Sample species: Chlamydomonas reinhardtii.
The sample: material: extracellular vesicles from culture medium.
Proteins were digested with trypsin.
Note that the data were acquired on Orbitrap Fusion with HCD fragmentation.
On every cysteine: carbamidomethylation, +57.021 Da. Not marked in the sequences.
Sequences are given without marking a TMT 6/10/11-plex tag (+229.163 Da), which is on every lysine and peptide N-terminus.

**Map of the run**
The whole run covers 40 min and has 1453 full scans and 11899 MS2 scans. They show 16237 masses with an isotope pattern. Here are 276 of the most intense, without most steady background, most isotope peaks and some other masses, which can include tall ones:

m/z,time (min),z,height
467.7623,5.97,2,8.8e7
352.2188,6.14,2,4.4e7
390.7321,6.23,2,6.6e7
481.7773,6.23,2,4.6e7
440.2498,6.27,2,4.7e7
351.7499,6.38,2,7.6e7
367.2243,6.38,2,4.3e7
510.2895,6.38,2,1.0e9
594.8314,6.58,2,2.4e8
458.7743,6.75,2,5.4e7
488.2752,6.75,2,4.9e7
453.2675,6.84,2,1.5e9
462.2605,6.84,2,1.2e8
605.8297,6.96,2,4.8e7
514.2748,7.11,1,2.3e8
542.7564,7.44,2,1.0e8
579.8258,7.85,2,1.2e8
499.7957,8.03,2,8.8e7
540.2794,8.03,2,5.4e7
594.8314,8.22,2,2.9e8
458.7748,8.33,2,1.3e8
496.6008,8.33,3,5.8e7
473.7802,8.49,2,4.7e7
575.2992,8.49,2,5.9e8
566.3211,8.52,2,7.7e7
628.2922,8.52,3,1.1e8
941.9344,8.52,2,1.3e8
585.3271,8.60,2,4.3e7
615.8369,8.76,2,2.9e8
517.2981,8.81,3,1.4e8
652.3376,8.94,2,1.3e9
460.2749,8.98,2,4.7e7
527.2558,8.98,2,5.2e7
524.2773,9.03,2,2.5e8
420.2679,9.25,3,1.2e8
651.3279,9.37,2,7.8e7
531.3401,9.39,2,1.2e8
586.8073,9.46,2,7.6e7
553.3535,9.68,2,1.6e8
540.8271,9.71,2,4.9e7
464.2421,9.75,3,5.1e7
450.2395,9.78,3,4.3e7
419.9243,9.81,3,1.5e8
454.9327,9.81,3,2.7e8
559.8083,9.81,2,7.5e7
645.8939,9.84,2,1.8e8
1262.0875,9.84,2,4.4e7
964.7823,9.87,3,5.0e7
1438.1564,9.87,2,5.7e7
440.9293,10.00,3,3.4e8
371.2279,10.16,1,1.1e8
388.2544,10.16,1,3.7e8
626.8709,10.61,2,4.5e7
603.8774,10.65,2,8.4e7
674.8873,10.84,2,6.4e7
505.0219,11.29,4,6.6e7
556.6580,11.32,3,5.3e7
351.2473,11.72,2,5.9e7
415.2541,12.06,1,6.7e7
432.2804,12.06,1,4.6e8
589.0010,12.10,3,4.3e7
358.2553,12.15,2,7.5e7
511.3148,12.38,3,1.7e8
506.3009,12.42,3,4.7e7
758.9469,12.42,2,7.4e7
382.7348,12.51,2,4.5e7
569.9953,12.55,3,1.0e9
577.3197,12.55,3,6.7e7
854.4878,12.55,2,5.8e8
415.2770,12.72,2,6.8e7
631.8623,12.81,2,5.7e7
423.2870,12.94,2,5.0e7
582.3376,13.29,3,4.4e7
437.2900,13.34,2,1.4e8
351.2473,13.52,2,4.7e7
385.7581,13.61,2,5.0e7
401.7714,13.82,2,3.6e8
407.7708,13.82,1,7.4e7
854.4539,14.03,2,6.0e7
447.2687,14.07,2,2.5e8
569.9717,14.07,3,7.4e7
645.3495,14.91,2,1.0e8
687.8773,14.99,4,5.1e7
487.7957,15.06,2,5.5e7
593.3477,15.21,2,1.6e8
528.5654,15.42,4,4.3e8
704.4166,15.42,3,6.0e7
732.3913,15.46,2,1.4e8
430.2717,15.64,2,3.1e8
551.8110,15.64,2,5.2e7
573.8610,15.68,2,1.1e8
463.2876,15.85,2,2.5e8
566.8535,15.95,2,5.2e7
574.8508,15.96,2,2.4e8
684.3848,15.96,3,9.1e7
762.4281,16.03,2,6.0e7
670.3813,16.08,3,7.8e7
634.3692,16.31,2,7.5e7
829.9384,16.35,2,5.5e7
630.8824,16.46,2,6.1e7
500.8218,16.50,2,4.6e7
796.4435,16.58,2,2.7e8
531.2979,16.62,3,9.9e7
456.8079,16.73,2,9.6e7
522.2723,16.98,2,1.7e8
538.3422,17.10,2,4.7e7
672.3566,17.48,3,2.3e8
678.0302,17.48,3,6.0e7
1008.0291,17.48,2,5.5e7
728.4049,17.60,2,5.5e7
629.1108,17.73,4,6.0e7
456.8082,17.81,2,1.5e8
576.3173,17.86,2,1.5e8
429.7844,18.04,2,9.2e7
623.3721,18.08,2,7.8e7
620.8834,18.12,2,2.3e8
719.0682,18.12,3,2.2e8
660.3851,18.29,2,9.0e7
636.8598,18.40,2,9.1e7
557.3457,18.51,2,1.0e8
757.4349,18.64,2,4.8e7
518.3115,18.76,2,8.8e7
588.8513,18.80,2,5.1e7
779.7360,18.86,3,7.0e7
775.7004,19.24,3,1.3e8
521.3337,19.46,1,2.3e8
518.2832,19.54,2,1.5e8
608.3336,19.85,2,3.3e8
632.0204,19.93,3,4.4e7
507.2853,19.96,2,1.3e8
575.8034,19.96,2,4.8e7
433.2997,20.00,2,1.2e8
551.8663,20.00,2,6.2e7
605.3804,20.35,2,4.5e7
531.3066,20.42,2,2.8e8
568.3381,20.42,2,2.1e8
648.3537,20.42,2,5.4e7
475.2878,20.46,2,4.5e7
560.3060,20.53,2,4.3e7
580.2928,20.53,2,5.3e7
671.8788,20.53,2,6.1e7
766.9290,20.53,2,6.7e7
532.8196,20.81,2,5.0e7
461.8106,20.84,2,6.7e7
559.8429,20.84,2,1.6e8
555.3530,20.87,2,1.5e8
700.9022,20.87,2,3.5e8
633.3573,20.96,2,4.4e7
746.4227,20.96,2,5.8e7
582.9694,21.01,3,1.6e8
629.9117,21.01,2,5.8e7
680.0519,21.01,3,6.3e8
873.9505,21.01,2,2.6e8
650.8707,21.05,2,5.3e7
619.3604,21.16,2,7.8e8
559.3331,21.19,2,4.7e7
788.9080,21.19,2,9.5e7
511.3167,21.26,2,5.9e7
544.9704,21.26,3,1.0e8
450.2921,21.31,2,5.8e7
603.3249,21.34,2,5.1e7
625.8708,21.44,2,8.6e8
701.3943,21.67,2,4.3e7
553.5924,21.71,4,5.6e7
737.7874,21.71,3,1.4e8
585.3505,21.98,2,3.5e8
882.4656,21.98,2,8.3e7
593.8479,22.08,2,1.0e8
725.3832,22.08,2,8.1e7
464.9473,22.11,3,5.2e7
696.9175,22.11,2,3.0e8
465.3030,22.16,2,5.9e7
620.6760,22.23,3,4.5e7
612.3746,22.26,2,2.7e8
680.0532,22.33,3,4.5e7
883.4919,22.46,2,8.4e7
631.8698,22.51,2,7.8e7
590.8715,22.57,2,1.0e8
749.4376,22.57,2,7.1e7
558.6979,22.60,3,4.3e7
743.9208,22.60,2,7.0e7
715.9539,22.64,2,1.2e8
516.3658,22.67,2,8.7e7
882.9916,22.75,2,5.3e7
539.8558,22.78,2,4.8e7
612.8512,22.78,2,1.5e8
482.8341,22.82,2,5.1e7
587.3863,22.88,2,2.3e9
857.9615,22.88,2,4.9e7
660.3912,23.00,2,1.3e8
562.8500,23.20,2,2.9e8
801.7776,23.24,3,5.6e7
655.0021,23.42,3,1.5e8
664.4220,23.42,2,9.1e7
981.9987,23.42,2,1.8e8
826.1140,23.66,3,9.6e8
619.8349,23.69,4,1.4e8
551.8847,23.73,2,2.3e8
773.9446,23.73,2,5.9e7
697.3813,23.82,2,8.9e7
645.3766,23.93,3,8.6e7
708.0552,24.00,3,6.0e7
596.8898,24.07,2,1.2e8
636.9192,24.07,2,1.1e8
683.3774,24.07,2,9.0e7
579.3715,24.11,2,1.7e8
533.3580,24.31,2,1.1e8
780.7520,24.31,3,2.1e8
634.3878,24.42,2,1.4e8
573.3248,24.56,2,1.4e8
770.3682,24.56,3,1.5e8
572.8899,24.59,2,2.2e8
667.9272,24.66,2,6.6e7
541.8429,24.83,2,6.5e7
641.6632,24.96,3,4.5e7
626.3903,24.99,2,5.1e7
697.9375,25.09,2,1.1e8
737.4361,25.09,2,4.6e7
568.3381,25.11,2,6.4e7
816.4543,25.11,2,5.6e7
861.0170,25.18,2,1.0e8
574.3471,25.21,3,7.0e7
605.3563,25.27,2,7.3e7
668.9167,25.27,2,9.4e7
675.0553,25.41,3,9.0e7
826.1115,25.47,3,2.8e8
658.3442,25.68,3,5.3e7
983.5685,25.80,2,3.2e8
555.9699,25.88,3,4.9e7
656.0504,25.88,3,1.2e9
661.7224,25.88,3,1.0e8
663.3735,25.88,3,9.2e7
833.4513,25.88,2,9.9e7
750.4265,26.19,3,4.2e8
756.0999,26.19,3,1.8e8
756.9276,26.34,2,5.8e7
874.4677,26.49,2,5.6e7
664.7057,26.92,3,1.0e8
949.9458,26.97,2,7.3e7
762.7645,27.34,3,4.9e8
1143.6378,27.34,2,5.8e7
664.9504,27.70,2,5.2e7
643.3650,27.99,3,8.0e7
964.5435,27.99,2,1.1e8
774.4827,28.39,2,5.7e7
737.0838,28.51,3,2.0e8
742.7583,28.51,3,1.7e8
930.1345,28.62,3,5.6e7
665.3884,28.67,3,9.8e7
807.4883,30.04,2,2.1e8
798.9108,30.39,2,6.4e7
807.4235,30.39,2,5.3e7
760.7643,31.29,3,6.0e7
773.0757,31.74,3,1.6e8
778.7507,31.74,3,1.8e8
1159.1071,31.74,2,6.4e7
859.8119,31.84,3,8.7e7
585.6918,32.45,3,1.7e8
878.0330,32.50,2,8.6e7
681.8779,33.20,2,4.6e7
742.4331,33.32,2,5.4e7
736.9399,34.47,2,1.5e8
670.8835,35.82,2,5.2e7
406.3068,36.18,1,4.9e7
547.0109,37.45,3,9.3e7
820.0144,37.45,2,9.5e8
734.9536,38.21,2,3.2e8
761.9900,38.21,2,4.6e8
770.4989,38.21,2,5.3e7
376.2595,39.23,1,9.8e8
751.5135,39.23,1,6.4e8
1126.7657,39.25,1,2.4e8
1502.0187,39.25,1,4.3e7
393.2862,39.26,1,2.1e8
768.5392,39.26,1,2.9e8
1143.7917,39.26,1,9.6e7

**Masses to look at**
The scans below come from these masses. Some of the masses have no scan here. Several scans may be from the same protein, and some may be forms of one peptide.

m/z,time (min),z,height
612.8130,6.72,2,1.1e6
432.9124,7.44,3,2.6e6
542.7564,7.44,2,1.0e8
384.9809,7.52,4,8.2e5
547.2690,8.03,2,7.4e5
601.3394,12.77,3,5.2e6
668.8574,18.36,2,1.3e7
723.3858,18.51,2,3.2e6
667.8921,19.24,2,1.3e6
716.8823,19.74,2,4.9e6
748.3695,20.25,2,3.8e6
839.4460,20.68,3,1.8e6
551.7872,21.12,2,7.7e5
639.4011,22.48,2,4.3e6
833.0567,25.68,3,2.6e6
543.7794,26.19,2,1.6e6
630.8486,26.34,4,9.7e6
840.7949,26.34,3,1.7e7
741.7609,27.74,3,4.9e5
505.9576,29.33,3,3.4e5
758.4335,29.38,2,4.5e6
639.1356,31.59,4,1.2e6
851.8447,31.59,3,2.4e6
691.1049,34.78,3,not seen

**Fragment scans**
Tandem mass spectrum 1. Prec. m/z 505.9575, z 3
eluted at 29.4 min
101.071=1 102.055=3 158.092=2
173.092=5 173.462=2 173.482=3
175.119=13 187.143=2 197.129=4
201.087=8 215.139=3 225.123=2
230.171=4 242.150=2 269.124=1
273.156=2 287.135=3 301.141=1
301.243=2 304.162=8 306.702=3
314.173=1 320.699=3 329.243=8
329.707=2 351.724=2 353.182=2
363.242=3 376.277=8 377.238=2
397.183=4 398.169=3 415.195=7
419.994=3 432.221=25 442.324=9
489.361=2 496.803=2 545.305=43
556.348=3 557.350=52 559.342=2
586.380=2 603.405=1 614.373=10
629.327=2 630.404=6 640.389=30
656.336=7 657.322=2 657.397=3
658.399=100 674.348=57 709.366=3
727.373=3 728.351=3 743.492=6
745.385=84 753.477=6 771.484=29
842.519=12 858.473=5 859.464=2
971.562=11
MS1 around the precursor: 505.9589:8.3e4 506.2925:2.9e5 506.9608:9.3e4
Putative peptide: VLDTLAEIQER
Estimated confidence: 99%
From: Uncharacterized protein (CHLRE_13g588550v5, A8HUY7)
Interpreted peaks:
| m/z | ion |
|---|---|
| 101.07 | imm. Q |
| 102.06 | imm. E |
| 158.09 | y1-NH3 |
| 173.09 | AE-CO internal |
| 175.12 | y1 |
| 187.14 | TL-CO internal |
| 197.13 | TL-H2O internal |
| 201.09 | AE internal |
| 215.14 | TL internal |
| 230.17 | cleaved tag |
| 242.15 | IQ internal |
| 273.16 | y4^2+ |
| 287.14 | y2-NH3 |
| 301.24 | a1 |
| 304.16 | y2 |
| 314.17 | LAE internal |
| 329.24 | b1 |
| 415.20 | y3-NH3 |
| 432.22 | y3 |
| 442.32 | b2 |
| 545.31 | y4 |
| 557.35 | b3 |
| 630.40 | a4 |
| 640.39 | b4-H2O |
| 656.34 | y5-H2O |
| 657.32 | y5-NH3 |
| 658.40 | b4 |
| 674.35 | y5 |
| 727.37 | y6-H2O |
| 728.35 | y6-NH3 |
| 743.49 | a5 |
| 745.39 | y6 |
| 753.48 | b5-H2O |
| 771.48 | b5 |
| 842.52 | b6 |
| 858.47 | y7 |
| 971.56 | b7 |

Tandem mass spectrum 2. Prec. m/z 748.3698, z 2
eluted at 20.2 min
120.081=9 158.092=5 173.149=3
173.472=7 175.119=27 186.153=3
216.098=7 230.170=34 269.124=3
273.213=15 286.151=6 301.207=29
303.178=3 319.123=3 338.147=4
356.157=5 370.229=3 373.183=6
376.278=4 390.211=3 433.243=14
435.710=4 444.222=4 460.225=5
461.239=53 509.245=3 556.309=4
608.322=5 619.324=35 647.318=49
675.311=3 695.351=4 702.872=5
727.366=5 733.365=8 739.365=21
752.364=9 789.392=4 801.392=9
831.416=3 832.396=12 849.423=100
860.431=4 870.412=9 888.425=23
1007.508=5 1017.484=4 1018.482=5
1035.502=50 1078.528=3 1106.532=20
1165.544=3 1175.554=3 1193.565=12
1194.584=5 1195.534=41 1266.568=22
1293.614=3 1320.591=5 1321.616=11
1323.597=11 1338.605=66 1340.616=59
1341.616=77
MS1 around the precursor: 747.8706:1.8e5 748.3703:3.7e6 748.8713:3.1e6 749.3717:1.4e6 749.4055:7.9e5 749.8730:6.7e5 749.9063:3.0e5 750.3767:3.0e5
Putative peptide: ACWPGSFASQR
Estimated confidence: 99%
From: Tyrosine-protein kinase ephrin type A/B receptor-like domain-containing protein (CHLRE_06g309900v5, A0A2K3DRK8)
Interpreted peaks:
| m/z | ion |
|---|---|
| 120.08 | imm. F |
| 158.09 | y1-NH3 |
| 175.12 | y1 |
| 216.10 | SQ internal |
| 230.17 | cleaved tag |
| 273.21 | a1 |
| 286.15 | y2-NH3 |
| 301.21 | b1 |
| 303.18 | y2 |
| 373.18 | y3-NH3 |
| 390.21 | y3 |
| 433.24 | a2 |
| 444.22 | y4-NH3 |
| 461.24 | b2 |
| 509.25 | y9-H2O^2+ |
| 608.32 | y5 |
| 619.32 | a3 |
| 647.32 | b3 |
| 695.35 | y6 |
| 739.37 | precursor-H2O^2+ |
| 752.36 | y7 |
| 801.39 | b5 |
| 831.42 | y8-H2O |
| 832.40 | y8-NH3 |
| 849.42 | y8 |
| 860.43 | a6 |
| 870.41 | b6-H2O |
| 888.43 | b6 |
| 1017.48 | b7-H2O |
| 1018.48 | y9-NH3 |
| 1035.50 | b7 |
| 1106.53 | b8 |
| 1175.55 | b9-H2O |
| 1193.57 | b9 |
| 1195.53 | y10 |
| 1321.62 | b10 |

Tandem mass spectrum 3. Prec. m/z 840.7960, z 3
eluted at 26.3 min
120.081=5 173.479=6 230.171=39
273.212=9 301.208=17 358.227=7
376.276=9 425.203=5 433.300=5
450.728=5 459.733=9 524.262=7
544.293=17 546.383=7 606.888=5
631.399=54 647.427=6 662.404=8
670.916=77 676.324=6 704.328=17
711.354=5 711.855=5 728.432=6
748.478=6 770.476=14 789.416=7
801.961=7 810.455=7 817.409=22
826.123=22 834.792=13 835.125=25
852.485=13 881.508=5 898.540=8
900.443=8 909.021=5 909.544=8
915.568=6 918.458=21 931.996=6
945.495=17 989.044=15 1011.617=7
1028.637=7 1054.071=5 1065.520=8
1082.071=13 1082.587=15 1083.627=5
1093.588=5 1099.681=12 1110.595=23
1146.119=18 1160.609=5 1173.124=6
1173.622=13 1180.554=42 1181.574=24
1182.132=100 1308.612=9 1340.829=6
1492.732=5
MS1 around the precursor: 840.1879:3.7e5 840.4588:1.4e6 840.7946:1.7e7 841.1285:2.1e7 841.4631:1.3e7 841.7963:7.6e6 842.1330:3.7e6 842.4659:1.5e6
Putative peptide: AGGECLTFDQLALQRPTGK
Estimated confidence: 99%
From: Large ribosomal subunit protein uL15/eL18 domain-containing protein (CHLRE_12g512600v5, A8IKZ2)
Interpreted peaks:
| m/z | ion |
|---|---|
| 120.08 | imm. F |
| 230.17 | cleaved tag |
| 273.21 | a1 |
| 301.21 | b1 |
| 358.23 | b2 |
| 376.28 | y1 |
| 433.30 | y2 |
| 544.29 | b4 |
| 606.89 | y9^2+ |
| 631.40 | y4 |
| 662.40 | y10-NH3^2+ |
| 670.92 | y10^2+ |
| 704.33 | b5 |
| 728.43 | y11^2+ |
| 770.48 | y5-NH3 |
| 789.42 | a6 |
| 801.96 | y12^2+ |
| 817.41 | b6 |
| 834.79 | precursor-H2O^3+ |
| 835.13 | precursor-NH3^3+ |
| 852.49 | y13^2+ |
| 898.54 | y6-NH3 |
| 900.44 | b7-H2O |
| 909.02 | y14^2+ |
| 915.57 | y6 |
| 918.46 | b7 |
| 945.50 | b15^2+ |
| 989.04 | y15^2+ |
| 1011.62 | y7-NH3 |
| 1028.64 | y7 |
| 1065.52 | b8 |
| 1082.07 | y17^2+ |
| 1099.68 | y8 |
| 1110.60 | y18^2+ |
| 1180.55 | b9 |
| 1308.61 | b10 |
| 1340.83 | y10 |
| 1492.73 | b12 |

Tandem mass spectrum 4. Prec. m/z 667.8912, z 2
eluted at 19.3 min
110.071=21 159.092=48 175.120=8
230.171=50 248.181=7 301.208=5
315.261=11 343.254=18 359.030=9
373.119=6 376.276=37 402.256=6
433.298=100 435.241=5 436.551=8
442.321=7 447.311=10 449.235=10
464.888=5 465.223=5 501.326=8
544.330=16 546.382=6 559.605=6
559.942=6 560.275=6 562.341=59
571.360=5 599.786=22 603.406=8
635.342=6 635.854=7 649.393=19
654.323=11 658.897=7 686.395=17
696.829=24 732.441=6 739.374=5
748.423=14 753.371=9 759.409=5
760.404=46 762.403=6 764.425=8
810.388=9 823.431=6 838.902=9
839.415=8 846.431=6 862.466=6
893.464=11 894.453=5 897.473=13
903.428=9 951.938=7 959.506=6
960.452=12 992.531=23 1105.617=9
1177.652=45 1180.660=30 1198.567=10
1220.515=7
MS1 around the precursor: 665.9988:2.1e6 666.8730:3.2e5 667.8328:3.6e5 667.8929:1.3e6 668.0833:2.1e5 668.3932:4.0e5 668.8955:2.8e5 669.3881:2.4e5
Putative peptide: IVEDCIK
Estimated confidence: 99%
From: KRR-R motif-containing protein 1 (CHLRE_12g508200v5, A0A2K3D2R4)
Interpreted peaks:
| m/z | ion |
|---|---|
| 230.17 | cleaved tag |
| 315.26 | a1 |
| 343.25 | b1 |
| 376.28 | y1 |
| 442.32 | b2 |
| 571.36 | b3 |
| 649.39 | y3 |
| 658.90 | precursor-H2O^2+ |
| 686.40 | b4 |
| 764.43 | y4 |
| 846.43 | b5 |
| 893.46 | y5 |
| 959.51 | b6 |
| 992.53 | y6 |

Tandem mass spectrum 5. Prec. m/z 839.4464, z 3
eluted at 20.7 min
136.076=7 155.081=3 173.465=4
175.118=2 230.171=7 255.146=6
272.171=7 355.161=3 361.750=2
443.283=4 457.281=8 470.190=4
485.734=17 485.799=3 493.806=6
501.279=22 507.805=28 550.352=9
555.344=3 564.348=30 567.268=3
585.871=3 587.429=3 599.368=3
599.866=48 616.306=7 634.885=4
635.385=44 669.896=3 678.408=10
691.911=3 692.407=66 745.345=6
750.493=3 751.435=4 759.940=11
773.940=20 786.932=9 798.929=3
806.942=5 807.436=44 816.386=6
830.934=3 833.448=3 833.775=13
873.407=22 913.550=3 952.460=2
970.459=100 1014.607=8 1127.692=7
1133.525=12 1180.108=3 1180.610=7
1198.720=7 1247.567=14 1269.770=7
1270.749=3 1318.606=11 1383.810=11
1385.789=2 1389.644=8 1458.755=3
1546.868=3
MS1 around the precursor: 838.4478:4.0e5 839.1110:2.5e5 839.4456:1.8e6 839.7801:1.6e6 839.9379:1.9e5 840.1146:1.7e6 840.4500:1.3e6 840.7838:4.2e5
Putative peptide: KYYTIAANYPGAEDASAPR
Estimated confidence: 99%
From: SRCR domain-containing protein (CHLRE_06g296300v5, A0A2K3DQM2)
Interpreted peaks:
| m/z | ion |
|---|---|
| 136.08 | imm. Y |
| 155.08 | PG internal |
| 175.12 | y1 |
| 230.17 | cleaved tag |
| 255.15 | y2-NH3 |
| 272.17 | y2 |
| 355.16 | PGAE internal |
| 457.28 | b3^2+ |
| 470.19 | PGAED internal |
| 485.73 | y10^2+ |
| 501.28 | y5 |
| 507.81 | b4^2+ |
| 555.34 | b5-H2O^2+ |
| 564.35 | b5^2+ |
| 567.27 | y11^2+ |
| 587.43 | b1 |
| 599.87 | b6^2+ |
| 616.31 | y6 |
| 635.39 | b7^2+ |
| 692.41 | b8^2+ |
| 745.35 | y7 |
| 750.49 | b2 |
| 773.94 | b9^2+ |
| 816.39 | y8 |
| 833.45 | precursor-H2O^3+ |
| 833.78 | precursor-NH3^3+ |
| 873.41 | y9 |
| 913.55 | b3 |
| 970.46 | y10 |
| 1014.61 | b4 |
| 1127.69 | b5 |
| 1133.53 | y11 |
| 1198.72 | b6 |
| 1247.57 | y12 |
| 1269.77 | b7 |
| 1318.61 | y13 |
| 1383.81 | b8 |
| 1389.64 | y14 |
| 1546.87 | b9 |

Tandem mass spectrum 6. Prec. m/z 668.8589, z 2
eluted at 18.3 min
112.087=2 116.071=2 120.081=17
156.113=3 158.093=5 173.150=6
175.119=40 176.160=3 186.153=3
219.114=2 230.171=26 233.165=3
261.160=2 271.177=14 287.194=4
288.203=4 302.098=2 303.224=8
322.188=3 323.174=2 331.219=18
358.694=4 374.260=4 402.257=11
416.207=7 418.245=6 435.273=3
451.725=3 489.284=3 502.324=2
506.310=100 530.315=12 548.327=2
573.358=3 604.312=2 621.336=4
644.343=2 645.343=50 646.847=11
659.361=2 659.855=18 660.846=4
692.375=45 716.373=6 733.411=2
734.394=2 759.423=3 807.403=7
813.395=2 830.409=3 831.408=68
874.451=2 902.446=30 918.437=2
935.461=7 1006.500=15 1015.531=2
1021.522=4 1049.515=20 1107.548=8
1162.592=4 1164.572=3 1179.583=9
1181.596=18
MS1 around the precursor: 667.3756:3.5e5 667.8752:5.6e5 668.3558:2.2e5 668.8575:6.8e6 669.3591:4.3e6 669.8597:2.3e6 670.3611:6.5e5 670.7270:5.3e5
Putative peptide: TAQDADAFLR
Estimated confidence: 99%
From: Carboxypeptidase (CHLRE_17g746597v5, A0A2K3CS44)
Interpreted peaks:
| m/z | ion |
|---|---|
| 112.09 | imm. R-NH3 |
| 120.08 | imm. F |
| 158.09 | y1-NH3 |
| 175.12 | y1 |
| 219.11 | AF internal |
| 230.17 | cleaved tag |
| 233.17 | FL-CO internal |
| 261.16 | FL internal |
| 271.18 | y2-NH3 |
| 288.20 | y2 |
| 302.10 | DAD internal |
| 303.22 | a1 |
| 331.22 | b1 |
| 374.26 | a2 |
| 402.26 | b2 |
| 418.25 | y3-NH3 |
| 435.27 | y3 |
| 489.28 | y4-NH3 |
| 502.32 | a3 |
| 506.31 | y4 |
| 530.32 | b3 |
| 604.31 | y5-NH3 |
| 621.34 | y5 |
| 645.34 | b4 |
| 659.86 | precursor-H2O^2+ |
| 692.38 | y6 |
| 716.37 | b5 |
| 807.40 | y7 |
| 813.40 | b6-H2O |
| 831.41 | b6 |
| 874.45 | a7 |
| 902.45 | b7 |
| 918.44 | y8-NH3 |
| 935.46 | y8 |
| 1006.50 | y9 |
| 1021.52 | a8 |
| 1049.52 | b8 |
| 1162.59 | b9 |

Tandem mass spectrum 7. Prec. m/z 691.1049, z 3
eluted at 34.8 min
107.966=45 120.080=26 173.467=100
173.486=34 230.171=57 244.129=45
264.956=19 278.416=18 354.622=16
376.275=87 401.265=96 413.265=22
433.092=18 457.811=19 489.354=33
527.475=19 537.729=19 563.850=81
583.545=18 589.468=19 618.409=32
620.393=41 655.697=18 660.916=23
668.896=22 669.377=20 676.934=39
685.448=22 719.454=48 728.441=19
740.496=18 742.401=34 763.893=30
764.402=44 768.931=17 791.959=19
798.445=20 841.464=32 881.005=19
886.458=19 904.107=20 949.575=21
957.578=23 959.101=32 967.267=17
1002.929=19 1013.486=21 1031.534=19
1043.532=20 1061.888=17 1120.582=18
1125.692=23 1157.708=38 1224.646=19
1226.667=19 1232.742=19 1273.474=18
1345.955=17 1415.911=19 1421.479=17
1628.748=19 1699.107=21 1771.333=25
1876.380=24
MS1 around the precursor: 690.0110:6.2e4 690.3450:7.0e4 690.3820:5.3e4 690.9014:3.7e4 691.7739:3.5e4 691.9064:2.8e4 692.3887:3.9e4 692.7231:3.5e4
Putative peptide: VKDIPDILTELK
Estimated confidence: 98%
From: Heterokaryon incompatibility domain-containing protein (CHLRE_08g358564v5, A0A2K3DGA6)
Interpreted peaks:
| m/z | ion |
|---|---|
| 230.17 | cleaved tag |
| 376.28 | y1 |
| 401.27 | b3^2+ |
| 457.81 | b4^2+ |
| 489.35 | y2 |
| 563.85 | b6^2+ |
| 618.41 | y3 |
| 620.39 | b7^2+ |
| 676.93 | b8^2+ |
| 719.45 | y4 |
| 1157.71 | y8 |

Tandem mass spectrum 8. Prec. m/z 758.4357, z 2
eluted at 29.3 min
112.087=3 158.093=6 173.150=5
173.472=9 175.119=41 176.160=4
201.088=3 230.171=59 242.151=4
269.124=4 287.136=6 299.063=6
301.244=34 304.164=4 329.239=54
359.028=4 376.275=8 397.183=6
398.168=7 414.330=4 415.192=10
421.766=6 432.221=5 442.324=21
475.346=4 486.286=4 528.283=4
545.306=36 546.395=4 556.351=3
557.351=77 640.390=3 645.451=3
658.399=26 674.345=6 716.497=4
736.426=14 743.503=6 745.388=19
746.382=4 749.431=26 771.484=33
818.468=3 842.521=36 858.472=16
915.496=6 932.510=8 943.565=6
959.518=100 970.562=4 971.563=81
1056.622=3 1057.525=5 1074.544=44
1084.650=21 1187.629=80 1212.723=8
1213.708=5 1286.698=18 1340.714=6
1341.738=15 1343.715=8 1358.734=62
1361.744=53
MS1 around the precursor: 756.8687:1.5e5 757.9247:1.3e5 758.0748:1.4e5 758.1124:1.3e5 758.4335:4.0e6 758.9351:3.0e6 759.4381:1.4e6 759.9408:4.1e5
Same neutral mass as scan 1, at another charge and at about the same time. Recurring here: scan 1's b7, y1, y2, y3, y4, y5, y6 and y7.
Putative peptide: VLDTLAEIQER
Estimated confidence: 99%
From: Uncharacterized protein (CHLRE_13g588550v5, A8HUY7)
Interpreted peaks:
| m/z | ion |
|---|---|
| 112.09 | imm. R-NH3 |
| 158.09 | y1-NH3 |
| 175.12 | y1 |
| 201.09 | AE internal |
| 230.17 | cleaved tag |
| 242.15 | IQ internal |
| 287.14 | y2-NH3 |
| 301.24 | a1 |
| 304.16 | y2 |
| 329.24 | b1 |
| 414.33 | a2 |
| 415.19 | y3-NH3 |
| 432.22 | y3 |
| 442.32 | b2 |
| 528.28 | y4-NH3 |
| 545.31 | y4 |
| 557.35 | b3 |
| 640.39 | b4-H2O |
| 658.40 | b4 |
| 674.35 | y5 |
| 745.39 | y6 |
| 749.43 | precursor-H2O^2+ |
| 771.48 | b5 |
| 842.52 | b6 |
| 858.47 | y7 |
| 943.57 | a7 |
| 959.52 | y8 |
| 971.56 | b7 |
| 1057.53 | y9-NH3 |
| 1074.54 | y9 |
| 1084.65 | b8 |
| 1187.63 | y10 |

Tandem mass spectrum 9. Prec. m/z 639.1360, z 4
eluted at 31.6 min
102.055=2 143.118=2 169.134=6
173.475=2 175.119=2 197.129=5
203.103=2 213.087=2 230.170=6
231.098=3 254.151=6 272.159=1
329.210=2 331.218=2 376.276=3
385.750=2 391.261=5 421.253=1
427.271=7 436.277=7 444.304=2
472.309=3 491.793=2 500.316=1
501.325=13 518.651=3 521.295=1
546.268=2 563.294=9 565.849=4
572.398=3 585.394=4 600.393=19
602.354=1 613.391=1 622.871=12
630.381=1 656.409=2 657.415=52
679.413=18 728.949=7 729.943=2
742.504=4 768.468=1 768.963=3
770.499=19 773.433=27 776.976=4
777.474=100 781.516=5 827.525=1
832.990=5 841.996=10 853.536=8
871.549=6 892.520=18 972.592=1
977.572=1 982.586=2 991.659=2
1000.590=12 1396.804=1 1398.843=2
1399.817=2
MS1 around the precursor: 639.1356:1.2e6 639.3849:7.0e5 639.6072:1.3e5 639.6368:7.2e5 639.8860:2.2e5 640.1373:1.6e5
Putative peptide: TLGVGITEPVLNKPLPSGFR
Estimated confidence: 99%
From: Tyrosine-protein kinase ephrin type A/B receptor-like domain-containing protein (CHLRE_06g309900v5, A0A2K3DRK8)
Interpreted peaks:
| m/z | ion |
|---|---|
| 102.06 | imm. E |
| 169.13 | PV-CO internal |
| 175.12 | y1 |
| 197.13 | PV internal |
| 203.10 | TE-CO internal |
| 213.09 | TE-H2O internal |
| 230.17 | cleaved tag |
| 231.10 | TE internal |
| 254.15 | GIT-H2O internal |
| 272.16 | GIT internal |
| 331.22 | b1 |
| 444.30 | b2 |
| 472.31 | NK internal |
| 501.33 | b3 |
| 518.65 | y12^3+ |
| 546.27 | y5-NH3 |
| 563.29 | y5 |
| 565.85 | y8^2+ |
| 572.40 | a4 |
| 585.39 | LNK internal |
| 600.39 | b4 |
| 622.87 | y9^2+ |
| 657.42 | b5 |
| 679.41 | y10^2+ |
| 728.95 | y11^2+ |
| 742.50 | a6 |
| 768.47 | y12-H2O^2+ |
| 768.96 | y12-NH3^2+ |
| 770.50 | b6 |
| 773.43 | y7 |
| 777.47 | y12^2+ |
| 781.52 | PVLNK internal |
| 832.99 | y13-H2O^2+ |
| 842.00 | y13^2+ |
| 853.54 | b7-H2O |
| 871.55 | b7 |
| 892.52 | y14^2+ |
| 972.59 | a8 |
| 977.57 | y16^2+ |
| 982.59 | b8-H2O |
| 1000.59 | b8 |

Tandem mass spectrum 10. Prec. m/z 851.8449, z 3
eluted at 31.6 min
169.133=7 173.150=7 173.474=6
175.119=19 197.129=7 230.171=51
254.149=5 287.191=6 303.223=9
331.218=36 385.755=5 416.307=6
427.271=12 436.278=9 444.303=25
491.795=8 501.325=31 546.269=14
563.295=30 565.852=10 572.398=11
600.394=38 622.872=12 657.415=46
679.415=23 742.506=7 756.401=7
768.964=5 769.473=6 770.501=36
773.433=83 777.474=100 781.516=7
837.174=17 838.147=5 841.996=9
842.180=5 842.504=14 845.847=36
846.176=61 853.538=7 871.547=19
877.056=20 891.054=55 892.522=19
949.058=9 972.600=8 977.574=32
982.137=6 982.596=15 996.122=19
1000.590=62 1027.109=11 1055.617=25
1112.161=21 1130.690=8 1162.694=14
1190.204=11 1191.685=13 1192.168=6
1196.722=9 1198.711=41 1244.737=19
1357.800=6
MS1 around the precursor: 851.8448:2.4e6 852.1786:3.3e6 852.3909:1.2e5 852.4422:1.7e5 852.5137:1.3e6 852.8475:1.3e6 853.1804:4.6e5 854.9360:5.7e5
Same neutral mass as scan 9, in a different charge state and at about the same time. Shared peaks include scan 9's y7, y8^2+, y9^2+, y10^2+, y12^2+, y13^2+, y14^2+ and y16^2+.
Putative peptide: TLGVGITEPVLNKPLPSGFR
Estimated confidence: 99%
From: Tyrosine-protein kinase ephrin type A/B receptor-like domain-containing protein (CHLRE_06g309900v5, A0A2K3DRK8)
Interpreted peaks:
| m/z | ion |
|---|---|
| 169.13 | PV-CO internal |
| 175.12 | y1 |
| 197.13 | PV internal |
| 230.17 | cleaved tag |
| 303.22 | a1 |
| 331.22 | b1 |
| 416.31 | a2 |
| 444.30 | b2 |
| 501.33 | b3 |
| 546.27 | y5-NH3 |
| 563.30 | y5 |
| 565.85 | y8^2+ |
| 572.40 | a4 |
| 600.39 | b4 |
| 622.87 | y9^2+ |
| 657.42 | b5 |
| 679.42 | y10^2+ |
| 742.51 | a6 |
| 756.40 | y7-NH3 |
| 768.96 | y12-NH3^2+ |
| 769.47 | y12-NH3^2+ iso1 |
| 770.50 | b6 |
| 773.43 | y7 |
| 777.47 | y12^2+ |
| 781.52 | PVLNK internal |
| 842.00 | y13^2+ |
| 842.50 | y13^2+ iso1 |
| 845.85 | precursor-H2O^3+ |
| 846.18 | precursor-NH3^3+ |
| 853.54 | b7-H2O |
| 871.55 | b7 |
| 891.05 | b13^2+ |
| 892.52 | y14^2+ |
| 949.06 | y15^2+ |
| 972.60 | a8 |
| 977.57 | y16^2+ |
| 996.12 | b15^2+ |
| 1000.59 | b8 |
| 1027.11 | y17^2+ |
| 1055.62 | y18^2+ |
| 1112.16 | y19^2+ |
| 1130.69 | y8 |
| 1190.20 | b19^2+ |
| 1196.72 | b10 |
| 1244.74 | y9 |

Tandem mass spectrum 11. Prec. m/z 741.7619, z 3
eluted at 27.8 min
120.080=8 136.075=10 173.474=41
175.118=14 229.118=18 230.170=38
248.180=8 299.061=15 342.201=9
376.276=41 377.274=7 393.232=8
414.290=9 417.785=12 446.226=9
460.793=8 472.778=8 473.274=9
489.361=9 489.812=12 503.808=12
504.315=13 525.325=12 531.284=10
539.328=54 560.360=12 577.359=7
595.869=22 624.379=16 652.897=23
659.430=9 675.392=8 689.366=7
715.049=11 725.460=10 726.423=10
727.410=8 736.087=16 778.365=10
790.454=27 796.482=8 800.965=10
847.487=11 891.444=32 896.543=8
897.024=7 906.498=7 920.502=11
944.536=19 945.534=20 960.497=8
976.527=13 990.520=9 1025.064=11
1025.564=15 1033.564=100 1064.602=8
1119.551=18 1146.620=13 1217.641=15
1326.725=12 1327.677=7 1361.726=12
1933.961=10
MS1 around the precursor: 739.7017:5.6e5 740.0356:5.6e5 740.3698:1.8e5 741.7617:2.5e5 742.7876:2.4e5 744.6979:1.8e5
Putative peptide: KQFGSALGGFQLVQER
Estimated confidence: 99%
From: Acyl-CoA oxidase (CHLRE_16g695100v5, A0A2K3CS90)
Interpreted peaks:
| m/z | ion |
|---|---|
| 120.08 | imm. F |
| 175.12 | y1 |
| 230.17 | cleaved tag |
| 503.81 | b5^2+ |
| 504.32 | b5^2+ iso1 |
| 531.28 | y4 |
| 539.33 | b6^2+ |
| 595.87 | b7^2+ |
| 624.38 | b8^2+ |
| 652.90 | b9^2+ |
| 726.42 | b10^2+ |
| 736.09 | precursor-NH3^3+ |
| 790.45 | b11^2+ |
| 896.54 | b13^2+ |
| 976.53 | y8 |
| 1025.06 | b15^2+ |
| 1025.56 | b15^2+ iso1 |
| 1146.62 | y10 |
| 1217.64 | y11 |
| 1361.73 | y13 |

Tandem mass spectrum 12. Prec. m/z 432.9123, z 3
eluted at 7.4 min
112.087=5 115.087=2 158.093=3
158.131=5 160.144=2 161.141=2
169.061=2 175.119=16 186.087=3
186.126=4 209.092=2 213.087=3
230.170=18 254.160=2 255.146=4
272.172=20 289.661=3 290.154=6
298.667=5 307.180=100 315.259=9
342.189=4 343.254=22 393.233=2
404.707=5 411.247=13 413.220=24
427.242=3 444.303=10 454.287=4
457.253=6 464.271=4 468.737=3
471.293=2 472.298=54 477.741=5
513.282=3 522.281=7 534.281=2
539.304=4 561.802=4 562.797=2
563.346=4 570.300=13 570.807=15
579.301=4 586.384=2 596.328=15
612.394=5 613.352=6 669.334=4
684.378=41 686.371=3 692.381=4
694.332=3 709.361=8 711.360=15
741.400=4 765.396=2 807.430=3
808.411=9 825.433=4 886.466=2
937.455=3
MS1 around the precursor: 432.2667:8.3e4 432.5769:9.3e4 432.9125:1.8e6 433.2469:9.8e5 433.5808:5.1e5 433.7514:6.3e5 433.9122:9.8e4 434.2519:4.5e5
Putative peptide: IEPDGQRPR
Estimated confidence: 99%
From: VPS10 domain-containing protein (CHLRE_16g662250v5, A0A2K3CTL8)
Interpreted peaks:
| m/z | ion |
|---|---|
| 112.09 | imm. R-NH3 |
| 158.09 | y1-NH3 |
| 175.12 | y1 |
| 186.09 | GQ internal |
| 213.09 | PD internal |
| 230.17 | cleaved tag |
| 254.16 | y2-H2O |
| 255.15 | y2-NH3 |
| 272.17 | y2 |
| 298.67 | y5-NH3^2+ |
| 307.18 | y5^2+ |
| 315.26 | a1 |
| 342.19 | GQR internal |
| 343.25 | b1 |
| 404.71 | y7-NH3^2+ |
| 411.25 | y3-NH3 |
| 413.22 | y7^2+ |
| 427.24 | precursor-NH3^3+ |
| 444.30 | a2 |
| 454.29 | b2-H2O |
| 468.74 | y8-H2O^2+ |
| 472.30 | b2 |
| 477.74 | y8^2+ |
| 513.28 | b7^2+ |
| 539.30 | y4-NH3 |
| 596.33 | y5-NH3 |
| 613.35 | y5 |
| 684.38 | b4 |
| 711.36 | y6-NH3 |
| 741.40 | b5 |
| 807.43 | y7-H2O |
| 808.41 | y7-NH3 |
| 825.43 | y7 |
| 937.46 | y8-NH3 |

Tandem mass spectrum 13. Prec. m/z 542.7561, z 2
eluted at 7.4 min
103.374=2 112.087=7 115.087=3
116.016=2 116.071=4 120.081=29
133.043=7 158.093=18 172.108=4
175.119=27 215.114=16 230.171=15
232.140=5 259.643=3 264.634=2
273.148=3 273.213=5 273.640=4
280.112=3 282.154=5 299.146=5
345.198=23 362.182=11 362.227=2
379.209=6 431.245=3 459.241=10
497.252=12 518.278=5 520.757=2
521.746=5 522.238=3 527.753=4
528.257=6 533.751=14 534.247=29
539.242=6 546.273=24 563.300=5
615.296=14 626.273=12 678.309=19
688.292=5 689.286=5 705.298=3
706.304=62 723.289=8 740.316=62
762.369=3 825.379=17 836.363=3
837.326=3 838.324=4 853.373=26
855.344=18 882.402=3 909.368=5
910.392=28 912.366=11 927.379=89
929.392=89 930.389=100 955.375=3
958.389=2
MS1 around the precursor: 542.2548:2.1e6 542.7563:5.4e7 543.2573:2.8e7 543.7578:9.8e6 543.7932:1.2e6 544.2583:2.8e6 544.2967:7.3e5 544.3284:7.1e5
Putative peptide: DNSCFGR
Estimated confidence: 99%
From: Uncharacterized protein (CHLRE_01g010400v5, A8HP72)
Interpreted peaks:
| m/z | ion |
|---|---|
| 112.09 | imm. R-NH3 |
| 120.08 | imm. F |
| 133.04 | imm. C(cam) |
| 158.09 | y1-NH3 |
| 175.12 | y1 |
| 215.11 | y2-NH3 |
| 230.17 | cleaved tag |
| 232.14 | y2 |
| 345.20 | b1 |
| 362.18 | y3-NH3 |
| 379.21 | y3 |
| 431.25 | a2 |
| 459.24 | b2 |
| 518.28 | a3 |
| 533.75 | precursor-H2O^2+ |
| 534.25 | precursor-NH3^2+ |
| 539.24 | y4 |
| 546.27 | b3 |
| 626.27 | y5 |
| 678.31 | a4 |
| 688.29 | b4-H2O |
| 706.30 | b4 |
| 723.29 | y6-NH3 |
| 740.32 | y6 |
| 825.38 | a5 |
| 853.37 | b5 |
| 882.40 | a6 |
| 910.39 | b6 |

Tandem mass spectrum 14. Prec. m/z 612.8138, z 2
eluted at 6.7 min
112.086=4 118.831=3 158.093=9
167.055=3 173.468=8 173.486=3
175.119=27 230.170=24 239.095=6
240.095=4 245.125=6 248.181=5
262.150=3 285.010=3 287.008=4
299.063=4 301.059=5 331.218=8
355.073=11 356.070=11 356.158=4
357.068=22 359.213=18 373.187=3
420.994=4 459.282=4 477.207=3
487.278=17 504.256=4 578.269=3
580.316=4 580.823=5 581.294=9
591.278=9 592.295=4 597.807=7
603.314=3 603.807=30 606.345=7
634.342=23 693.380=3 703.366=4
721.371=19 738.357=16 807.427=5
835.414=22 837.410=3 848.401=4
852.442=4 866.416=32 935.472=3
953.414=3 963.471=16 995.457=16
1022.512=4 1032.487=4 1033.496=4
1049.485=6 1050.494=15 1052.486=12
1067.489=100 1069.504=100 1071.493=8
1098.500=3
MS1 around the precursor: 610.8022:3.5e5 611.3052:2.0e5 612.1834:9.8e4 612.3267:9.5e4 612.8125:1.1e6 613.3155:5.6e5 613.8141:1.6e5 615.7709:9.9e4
Putative peptide: EQFSNQSR
Estimated confidence: 99%
From: Uncharacterized protein (CHLRE_06g291450v5, A0A2K3DQB6)
Interpreted peaks:
| m/z | ion |
|---|---|
| 112.09 | imm. R-NH3 |
| 158.09 | y1-NH3 |
| 175.12 | y1 |
| 230.17 | cleaved tag |
| 245.13 | y2-NH3 |
| 262.15 | y2 |
| 331.22 | a1 |
| 359.21 | b1 |
| 373.19 | y3-NH3 |
| 459.28 | a2 |
| 477.21 | QFSN internal |
| 487.28 | b2 |
| 504.26 | y4 |
| 591.28 | y5 |
| 603.81 | precursor-H2O^2+ |
| 606.35 | a3 |
| 634.34 | b3 |
| 693.38 | a4 |
| 703.37 | b4-H2O |
| 721.37 | b4 |
| 738.36 | y6 |
| 835.41 | b5 |
| 848.40 | y7-H2O |
| 866.42 | y7 |
| 963.47 | b6 |
| 1022.51 | a7 |
| 1032.49 | b7-H2O |
| 1033.50 | b7-NH3 |
| 1050.49 | b7 |

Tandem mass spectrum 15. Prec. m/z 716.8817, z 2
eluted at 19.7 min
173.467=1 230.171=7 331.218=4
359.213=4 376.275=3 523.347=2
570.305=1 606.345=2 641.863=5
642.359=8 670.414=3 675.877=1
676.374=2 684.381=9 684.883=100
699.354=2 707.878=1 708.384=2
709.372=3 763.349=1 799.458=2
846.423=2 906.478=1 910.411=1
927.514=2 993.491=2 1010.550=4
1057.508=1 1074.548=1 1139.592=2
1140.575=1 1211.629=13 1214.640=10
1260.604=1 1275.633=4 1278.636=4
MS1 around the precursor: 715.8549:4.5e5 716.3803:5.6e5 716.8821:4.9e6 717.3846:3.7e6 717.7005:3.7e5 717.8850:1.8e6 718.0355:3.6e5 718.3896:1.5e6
Putative peptide: EM[+15.9949]QEFFK
Estimated confidence: 90%
From: Uncharacterized protein (CHLRE_13g588550v5, A8HUY7)
Interpreted peaks:
| m/z | ion |
|---|---|
| 230.17 | cleaved tag |
| 331.22 | a1 |
| 359.21 | b1 |
| 376.28 | y1 |
| 523.35 | y2 |
| 570.31 | b3-CH4SO |
| 670.41 | y3 |
| 684.88 | precursor-CH4SO^2+ |
| 699.35 | b4-CH4SO |
| 707.88 | precursor-H2O^2+ |
| 708.38 | precursor-H2O^2+ iso1 |
| 763.35 | b4 |
| 799.46 | y4 |
| 846.42 | b5-CH4SO |
| 910.41 | b5 |
| 927.51 | y5 |
| 993.49 | b6-CH4SO |
| 1010.55 | y6-CH4SO |
| 1074.55 | y6 |

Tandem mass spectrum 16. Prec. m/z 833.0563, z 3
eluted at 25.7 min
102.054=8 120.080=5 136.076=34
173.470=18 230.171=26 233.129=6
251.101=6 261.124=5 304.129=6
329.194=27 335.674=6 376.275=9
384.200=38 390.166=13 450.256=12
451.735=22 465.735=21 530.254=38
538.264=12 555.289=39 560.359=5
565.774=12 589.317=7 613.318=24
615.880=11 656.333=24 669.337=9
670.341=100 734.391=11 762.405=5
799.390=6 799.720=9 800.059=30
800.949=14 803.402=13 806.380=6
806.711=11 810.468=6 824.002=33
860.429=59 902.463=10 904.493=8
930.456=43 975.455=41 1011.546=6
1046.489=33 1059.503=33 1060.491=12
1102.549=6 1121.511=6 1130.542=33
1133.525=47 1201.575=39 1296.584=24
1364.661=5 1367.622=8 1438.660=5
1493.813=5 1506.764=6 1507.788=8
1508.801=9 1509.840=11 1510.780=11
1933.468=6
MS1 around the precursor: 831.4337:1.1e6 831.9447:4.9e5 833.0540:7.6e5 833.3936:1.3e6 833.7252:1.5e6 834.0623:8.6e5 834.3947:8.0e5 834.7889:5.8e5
Putative peptide: GYYGPYEAAYSADGFTPEGPR
Estimated confidence: 99%
From: Tyrosine-protein kinase ephrin type A/B receptor-like domain-containing protein (CHLRE_06g309900v5, A0A2K3DRK8)
Interpreted peaks:
| m/z | ion |
|---|---|
| 102.05 | imm. E |
| 120.08 | imm. F |
| 136.08 | imm. Y |
| 230.17 | cleaved tag |
| 233.13 | PY-CO internal |
| 251.10 | YS internal |
| 261.12 | PY internal |
| 329.19 | y3 |
| 390.17 | PYE internal |
| 450.26 | b2 |
| 538.26 | y5-NH3 |
| 555.29 | y5 |
| 613.32 | b3 |
| 656.33 | y6 |
| 670.34 | b4 |
| 803.40 | y7 |
| 860.43 | y8 |
| 902.46 | a6 |
| 930.46 | b6 |
| 975.46 | y9 |
| 1046.49 | y10 |
| 1059.50 | b7 |
| 1102.55 | a8 |
| 1130.54 | b8 |
| 1133.53 | y11 |
| 1201.58 | b9 |
| 1296.58 | y12 |
| 1367.62 | y13 |
| 1438.66 | y14 |

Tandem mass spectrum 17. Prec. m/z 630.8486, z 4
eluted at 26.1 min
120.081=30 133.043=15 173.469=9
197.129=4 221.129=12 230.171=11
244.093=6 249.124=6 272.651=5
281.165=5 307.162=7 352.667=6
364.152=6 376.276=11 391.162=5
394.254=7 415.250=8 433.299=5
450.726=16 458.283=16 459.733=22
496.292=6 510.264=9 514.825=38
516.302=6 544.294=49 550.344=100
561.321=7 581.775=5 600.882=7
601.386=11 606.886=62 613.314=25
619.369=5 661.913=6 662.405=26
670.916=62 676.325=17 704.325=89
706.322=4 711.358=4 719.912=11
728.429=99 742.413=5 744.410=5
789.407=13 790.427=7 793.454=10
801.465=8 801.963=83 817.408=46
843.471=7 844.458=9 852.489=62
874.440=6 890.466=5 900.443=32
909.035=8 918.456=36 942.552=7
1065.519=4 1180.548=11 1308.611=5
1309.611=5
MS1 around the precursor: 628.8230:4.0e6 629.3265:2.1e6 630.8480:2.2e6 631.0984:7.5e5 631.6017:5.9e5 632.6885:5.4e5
Same neutral mass as scan 3, at another charge and at about the same time. Recurring here: that scan's y1, y2, y9^2+, y10^2+, y11^2+, y12^2+, y13^2+ and y14^2+.
Putative peptide: AGGECLTFDQLALQRPTGK
Estimated confidence: 99%
From: Large ribosomal subunit protein uL15/eL18 domain-containing protein (CHLRE_12g512600v5, A8IKZ2)
Interpreted peaks:
| m/z | ion |
|---|---|
| 120.08 | imm. F |
| 133.04 | imm. C(cam) |
| 221.13 | TF-CO internal |
| 230.17 | cleaved tag |
| 244.09 | DQ internal |
| 249.12 | TF internal |
| 364.15 | TFD internal |
| 376.28 | y1 |
| 391.16 | FDQ internal |
| 394.25 | y5^2+ |
| 415.25 | b3 |
| 433.30 | y2 |
| 458.28 | y6^2+ |
| 514.83 | y7^2+ |
| 516.30 | a4 |
| 544.29 | b4 |
| 550.34 | y8^2+ |
| 606.89 | y9^2+ |
| 661.91 | y10-H2O^2+ |
| 662.41 | y10-NH3^2+ |
| 670.92 | y10^2+ |
| 704.33 | b5 |
| 719.91 | y11-NH3^2+ |
| 728.43 | y11^2+ |
| 793.45 | y12-NH3^2+ |
| 801.96 | y12^2+ |
| 817.41 | b6 |
| 852.49 | y13^2+ |
| 890.47 | a7 |
| 900.44 | b7-H2O |
| 909.04 | y14^2+ |
| 918.46 | b7 |
| 1065.52 | b8 |
| 1180.55 | b9 |
| 1308.61 | b10 |
| 1309.61 | b10 iso1 |

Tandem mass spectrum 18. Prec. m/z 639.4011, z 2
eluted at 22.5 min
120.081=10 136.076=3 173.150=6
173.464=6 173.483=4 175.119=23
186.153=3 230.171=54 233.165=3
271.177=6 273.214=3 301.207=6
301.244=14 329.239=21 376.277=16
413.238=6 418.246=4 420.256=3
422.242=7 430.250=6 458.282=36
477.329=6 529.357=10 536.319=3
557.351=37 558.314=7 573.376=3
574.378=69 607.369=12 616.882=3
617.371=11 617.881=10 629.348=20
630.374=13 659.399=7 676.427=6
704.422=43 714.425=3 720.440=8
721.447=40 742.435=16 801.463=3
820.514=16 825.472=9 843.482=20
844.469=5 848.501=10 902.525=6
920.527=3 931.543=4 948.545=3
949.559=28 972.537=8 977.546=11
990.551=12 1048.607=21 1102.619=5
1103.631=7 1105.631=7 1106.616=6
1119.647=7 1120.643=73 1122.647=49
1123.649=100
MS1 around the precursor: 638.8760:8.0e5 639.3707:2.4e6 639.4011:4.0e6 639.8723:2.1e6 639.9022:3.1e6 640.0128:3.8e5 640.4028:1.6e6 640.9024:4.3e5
Putative peptide: VEVFPTK
Estimated confidence: 99%
From: SRCR domain-containing protein (CHLRE_06g296300v5, A0A2K3DQM2)
Interpreted peaks:
| m/z | ion |
|---|---|
| 120.08 | imm. F |
| 230.17 | cleaved tag |
| 301.24 | a1 |
| 329.24 | b1 |
| 376.28 | y1 |
| 458.28 | b2 |
| 477.33 | y2 |
| 529.36 | a3 |
| 557.35 | b3 |
| 574.38 | y3 |
| 676.43 | a4 |
| 704.42 | b4 |
| 721.45 | y4 |
| 820.51 | y5 |
| 902.53 | b6 |
| 931.54 | y6-H2O |
| 949.56 | y6 |

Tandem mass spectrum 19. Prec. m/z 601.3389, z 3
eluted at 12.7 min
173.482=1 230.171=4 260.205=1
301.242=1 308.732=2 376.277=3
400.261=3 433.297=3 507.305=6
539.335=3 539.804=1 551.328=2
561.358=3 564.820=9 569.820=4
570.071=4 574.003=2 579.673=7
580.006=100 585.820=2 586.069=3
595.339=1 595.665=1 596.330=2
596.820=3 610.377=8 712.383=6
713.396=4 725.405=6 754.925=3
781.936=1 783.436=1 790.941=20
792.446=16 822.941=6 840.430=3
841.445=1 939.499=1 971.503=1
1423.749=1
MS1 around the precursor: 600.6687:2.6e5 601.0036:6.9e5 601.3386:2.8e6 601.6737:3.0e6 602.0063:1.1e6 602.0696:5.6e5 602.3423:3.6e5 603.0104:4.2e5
Putative peptide: M[+15.9949]KEVDDAYK
Estimated confidence: 90%
From: Succinate dehydrogenase [ubiquinone] iron-sulfur subunit, mitochondrial (CHLRE_06g264200v5, A8HX04)
Interpreted peaks:
| m/z | ion |
|---|---|
| 230.17 | cleaved tag |
| 376.28 | y1 |
| 539.34 | y2 |
| 580.01 | precursor-CH4SO^3+ |
| 595.34 | precursor-H2O^3+ |
| 595.67 | precursor-NH3^3+ |
| 596.82 | b6^2+ |
| 610.38 | y3 |
| 713.40 | y8^2+ |
| 725.41 | y4 |
| 840.43 | y5 |
| 939.50 | y6 |

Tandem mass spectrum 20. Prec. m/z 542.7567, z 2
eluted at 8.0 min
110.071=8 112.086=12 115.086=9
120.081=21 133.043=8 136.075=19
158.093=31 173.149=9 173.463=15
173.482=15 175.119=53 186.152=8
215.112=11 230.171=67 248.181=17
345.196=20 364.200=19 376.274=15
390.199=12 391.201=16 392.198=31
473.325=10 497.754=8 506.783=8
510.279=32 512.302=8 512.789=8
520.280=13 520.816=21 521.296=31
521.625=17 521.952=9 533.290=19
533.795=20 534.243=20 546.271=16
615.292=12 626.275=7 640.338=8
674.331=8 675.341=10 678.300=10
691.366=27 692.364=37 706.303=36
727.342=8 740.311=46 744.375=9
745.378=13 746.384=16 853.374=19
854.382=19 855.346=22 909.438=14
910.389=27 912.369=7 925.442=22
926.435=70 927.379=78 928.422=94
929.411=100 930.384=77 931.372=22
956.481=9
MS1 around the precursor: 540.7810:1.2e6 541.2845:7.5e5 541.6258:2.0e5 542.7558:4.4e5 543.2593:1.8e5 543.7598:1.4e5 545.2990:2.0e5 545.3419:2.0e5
Same precursor as scan 13. Recurring here: scan 13's b1, b3, b4, b5, b6, y1, y5 and y6.
Putative peptide: DNSCFGR
Estimated confidence: 99%
From: Uncharacterized protein (CHLRE_01g010400v5, A8HP72)
Interpreted peaks:
| m/z | ion |
|---|---|
| 112.09 | imm. R-NH3 |
| 120.08 | imm. F |
| 133.04 | imm. C(cam) |
| 158.09 | y1-NH3 |
| 175.12 | y1 |
| 215.11 | y2-NH3 |
| 230.17 | cleaved tag |
| 345.20 | b1 |
| 534.24 | precursor-NH3^2+ |
| 546.27 | b3 |
| 626.28 | y5 |
| 706.30 | b4 |
| 740.31 | y6 |
| 853.37 | b5 |
| 854.38 | b5 iso1 |
| 910.39 | b6 |

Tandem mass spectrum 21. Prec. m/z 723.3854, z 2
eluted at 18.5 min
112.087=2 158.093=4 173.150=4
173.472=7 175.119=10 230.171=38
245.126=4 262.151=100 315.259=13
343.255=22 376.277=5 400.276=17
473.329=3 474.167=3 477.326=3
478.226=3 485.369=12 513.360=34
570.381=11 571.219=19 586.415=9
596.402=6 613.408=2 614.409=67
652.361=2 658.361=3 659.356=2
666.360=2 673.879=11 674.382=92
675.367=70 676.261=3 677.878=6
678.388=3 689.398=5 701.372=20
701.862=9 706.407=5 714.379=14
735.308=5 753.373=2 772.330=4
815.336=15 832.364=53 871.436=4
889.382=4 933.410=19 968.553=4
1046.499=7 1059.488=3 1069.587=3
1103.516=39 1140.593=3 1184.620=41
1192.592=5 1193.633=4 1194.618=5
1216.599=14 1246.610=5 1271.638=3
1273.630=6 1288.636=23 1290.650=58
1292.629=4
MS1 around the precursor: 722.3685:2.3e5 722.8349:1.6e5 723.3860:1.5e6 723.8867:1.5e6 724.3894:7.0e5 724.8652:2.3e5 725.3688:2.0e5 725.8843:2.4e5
Putative peptide: LGLTPPCTDSR
Estimated confidence: 99%
From: Carboxypeptidase (CHLRE_17g746597v5, A0A2K3CS44)
Interpreted peaks:
| m/z | ion |
|---|---|
| 112.09 | imm. R-NH3 |
| 158.09 | y1-NH3 |
| 175.12 | y1 |
| 230.17 | cleaved tag |
| 245.13 | y2-NH3 |
| 262.15 | y2 |
| 315.26 | a1 |
| 343.26 | b1 |
| 400.28 | b2 |
| 474.17 | PCTD internal |
| 478.23 | y4 |
| 485.37 | a3 |
| 513.36 | b3 |
| 571.22 | PPCTD internal |
| 586.42 | a4 |
| 596.40 | b4-H2O |
| 614.41 | b4 |
| 714.38 | precursor-H2O^2+ |
| 735.31 | y6 |
| 815.34 | y7-NH3 |
| 832.36 | y7 |
| 933.41 | y8 |
| 968.55 | b7 |
| 1046.50 | y9 |
| 1069.59 | b8 |
| 1103.52 | y10 |
| 1184.62 | b9 |

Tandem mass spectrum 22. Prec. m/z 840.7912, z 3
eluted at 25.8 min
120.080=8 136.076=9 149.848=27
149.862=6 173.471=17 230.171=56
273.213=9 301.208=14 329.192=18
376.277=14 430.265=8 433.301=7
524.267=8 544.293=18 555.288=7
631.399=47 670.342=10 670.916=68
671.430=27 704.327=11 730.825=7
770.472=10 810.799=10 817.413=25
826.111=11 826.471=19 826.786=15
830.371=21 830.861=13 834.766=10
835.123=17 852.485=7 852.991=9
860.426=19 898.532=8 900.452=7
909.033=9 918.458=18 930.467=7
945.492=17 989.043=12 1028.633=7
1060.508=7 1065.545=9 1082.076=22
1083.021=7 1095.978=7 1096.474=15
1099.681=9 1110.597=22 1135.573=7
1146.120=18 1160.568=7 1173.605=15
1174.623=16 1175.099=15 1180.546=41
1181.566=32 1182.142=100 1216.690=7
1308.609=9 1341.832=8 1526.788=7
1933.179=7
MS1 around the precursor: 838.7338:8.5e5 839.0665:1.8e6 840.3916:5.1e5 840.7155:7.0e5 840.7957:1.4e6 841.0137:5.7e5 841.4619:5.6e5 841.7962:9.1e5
The same neutral mass as scan 17, at another charge and at about the same time. The peaks in common include scan 17's b7, b9, b10, y1, y2, y10^2+, y13^2+ and y14^2+.
Putative peptide: AGGECLTFDQLALQRPTGK
Estimated confidence: 99%
From: Large ribosomal subunit protein uL15/eL18 domain-containing protein (CHLRE_12g512600v5, A8IKZ2)
Interpreted peaks:
| m/z | ion |
|---|---|
| 120.08 | imm. F |
| 230.17 | cleaved tag |
| 273.21 | a1 |
| 301.21 | b1 |
| 376.28 | y1 |
| 433.30 | y2 |
| 544.29 | b4 |
| 631.40 | y4 |
| 670.92 | y10^2+ |
| 704.33 | b5 |
| 770.47 | y5-NH3 |
| 817.41 | b6 |
| 835.12 | precursor-NH3^3+ |
| 852.49 | y13^2+ |
| 852.99 | y13^2+ iso1 |
| 898.53 | y6-NH3 |
| 900.45 | b7-H2O |
| 909.03 | y14^2+ |
| 918.46 | b7 |
| 945.49 | b15^2+ |
| 989.04 | y15^2+ |
| 1028.63 | y7 |
| 1082.08 | y17^2+ |
| 1099.68 | y8 |
| 1110.60 | y18^2+ |
| 1180.55 | b9 |
| 1308.61 | b10 |

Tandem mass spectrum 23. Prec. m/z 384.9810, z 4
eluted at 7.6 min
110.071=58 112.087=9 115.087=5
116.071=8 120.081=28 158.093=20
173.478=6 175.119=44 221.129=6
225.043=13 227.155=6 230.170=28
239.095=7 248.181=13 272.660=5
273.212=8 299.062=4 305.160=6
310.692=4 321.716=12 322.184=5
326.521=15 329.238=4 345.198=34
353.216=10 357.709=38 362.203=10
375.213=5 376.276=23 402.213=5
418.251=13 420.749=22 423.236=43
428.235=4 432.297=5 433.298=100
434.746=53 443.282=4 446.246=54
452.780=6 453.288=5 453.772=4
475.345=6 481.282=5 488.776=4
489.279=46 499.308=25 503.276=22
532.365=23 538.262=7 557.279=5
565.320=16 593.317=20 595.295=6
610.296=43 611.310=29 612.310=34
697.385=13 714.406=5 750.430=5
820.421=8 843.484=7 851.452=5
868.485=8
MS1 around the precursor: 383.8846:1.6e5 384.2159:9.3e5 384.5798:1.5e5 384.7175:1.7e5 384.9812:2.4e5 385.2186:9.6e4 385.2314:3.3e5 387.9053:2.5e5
Putative peptide: VNRDPGHVGK
Estimated confidence: 99%
From: Succinate dehydrogenase [ubiquinone] iron-sulfur subunit, mitochondrial (CHLRE_06g264200v5, A8HX04)
Interpreted peaks:
| m/z | ion |
|---|---|
| 110.07 | imm. H |
| 112.09 | imm. R-NH3 |
| 230.17 | cleaved tag |
| 329.24 | b1 |
| 357.71 | b4^2+ |
| 376.28 | y1 |
| 433.30 | y2 |
| 434.75 | b6^2+ |
| 443.28 | b2 |
| 503.28 | b7^2+ |
| 532.37 | y3 |
| 697.39 | b4-NH3 |
| 714.41 | b4 |
| 851.45 | b6-NH3 |
| 868.49 | b6 |

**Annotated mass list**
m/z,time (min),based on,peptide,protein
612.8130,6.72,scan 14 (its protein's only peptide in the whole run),EQFSNQSR,Uncharacterized protein (A0A2K3DQB6) (rests on one peptide)
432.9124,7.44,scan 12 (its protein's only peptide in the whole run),IEPDGQRPR,VPS10 domain-containing protein (A0A2K3CTL8) (rests on one peptide)
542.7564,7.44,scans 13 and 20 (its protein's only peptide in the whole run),DNSCFGR,Uncharacterized protein (A8HP72) (rests on one peptide)
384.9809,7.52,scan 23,VNRDPGHVGK,"Succinate dehydrogenase [ubiquinone] iron-sulfur subunit, mitochondrial (A8HX04)"
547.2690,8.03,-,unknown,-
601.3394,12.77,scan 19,M[+15.9949]KEVDDAYK,"Succinate dehydrogenase [ubiquinone] iron-sulfur subunit, mitochondrial (A8HX04)"
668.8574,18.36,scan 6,TAQDADAFLR,Carboxypeptidase (A0A2K3CS44)
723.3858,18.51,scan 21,LGLTPPCTDSR,Carboxypeptidase (A0A2K3CS44)
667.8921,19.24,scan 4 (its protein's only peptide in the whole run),IVEDCIK,KRR-R motif-containing protein 1 (A0A2K3D2R4) (rests on one peptide)
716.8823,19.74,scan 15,EM[+15.9949]QEFFK,Uncharacterized protein (A8HUY7)
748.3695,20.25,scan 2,ACWPGSFASQR,Tyrosine-protein kinase ephrin type A/B receptor-like domain-containing protein (A0A2K3DRK8)
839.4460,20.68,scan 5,KYYTIAANYPGAEDASAPR,SRCR domain-containing protein (A0A2K3DQM2)
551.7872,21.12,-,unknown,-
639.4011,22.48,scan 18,VEVFPTK,SRCR domain-containing protein (A0A2K3DQM2)
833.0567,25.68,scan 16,GYYGPYEAAYSADGFTPEGPR,Tyrosine-protein kinase ephrin type A/B receptor-like domain-containing protein (A0A2K3DRK8)
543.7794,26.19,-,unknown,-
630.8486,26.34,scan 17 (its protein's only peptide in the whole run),AGGECLTFDQLALQRPTGK,Large ribosomal subunit protein uL15/eL18 domain-containing protein (A8IKZ2) (rests on one peptide)
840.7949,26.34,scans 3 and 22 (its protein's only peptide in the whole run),AGGECLTFDQLALQRPTGK,Large ribosomal subunit protein uL15/eL18 domain-containing protein (A8IKZ2) (rests on one peptide)
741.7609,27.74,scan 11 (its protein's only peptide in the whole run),KQFGSALGGFQLVQER,Acyl-CoA oxidase (A0A2K3CS90) (rests on one peptide)
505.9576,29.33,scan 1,VLDTLAEIQER,Uncharacterized protein (A8HUY7)
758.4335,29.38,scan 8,VLDTLAEIQER,Uncharacterized protein (A8HUY7)
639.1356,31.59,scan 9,TLGVGITEPVLNKPLPSGFR,Tyrosine-protein kinase ephrin type A/B receptor-like domain-containing protein (A0A2K3DRK8)
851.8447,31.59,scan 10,TLGVGITEPVLNKPLPSGFR,Tyrosine-protein kinase ephrin type A/B receptor-like domain-containing protein (A0A2K3DRK8)
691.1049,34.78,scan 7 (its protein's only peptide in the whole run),VKDIPDILTELK,Heterokaryon incompatibility domain-containing protein (A0A2K3DGA6) (rests on one peptide)

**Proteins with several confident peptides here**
- Scans 1, 8 and 15: 2 peptides of Uncharacterized protein (CHLRE_13g588550v5, A8HUY7). These scans cover residues 41-47 and 208-218 of its 311 residues.
- Scans 2, 9, 10 and 16: 3 peptides of Tyrosine-protein kinase ephrin type A/B receptor-like domain-containing protein (CHLRE_06g309900v5, A0A2K3DRK8). These scans cover residues 26-45, 498-508 and 663-683 of its 928 residues.
- Scans 5 and 18: 2 peptides of SRCR domain-containing protein (CHLRE_06g296300v5, A0A2K3DQM2). These scans cover residues 57-63 and 97-115 of its 478 residues.
- Scans 6 and 21: 2 peptides of Carboxypeptidase (CHLRE_17g746597v5, A0A2K3CS44). These scans cover residues 178-187 and 377-387 of its 551 residues.
- Scans 19 and 23: 2 peptides of Succinate dehydrogenase [ubiquinone] iron-sulfur subunit, mitochondrial (CHLRE_06g264200v5, A8HX04). These scans cover residues 134-143 and 246-254 of its 291 residues.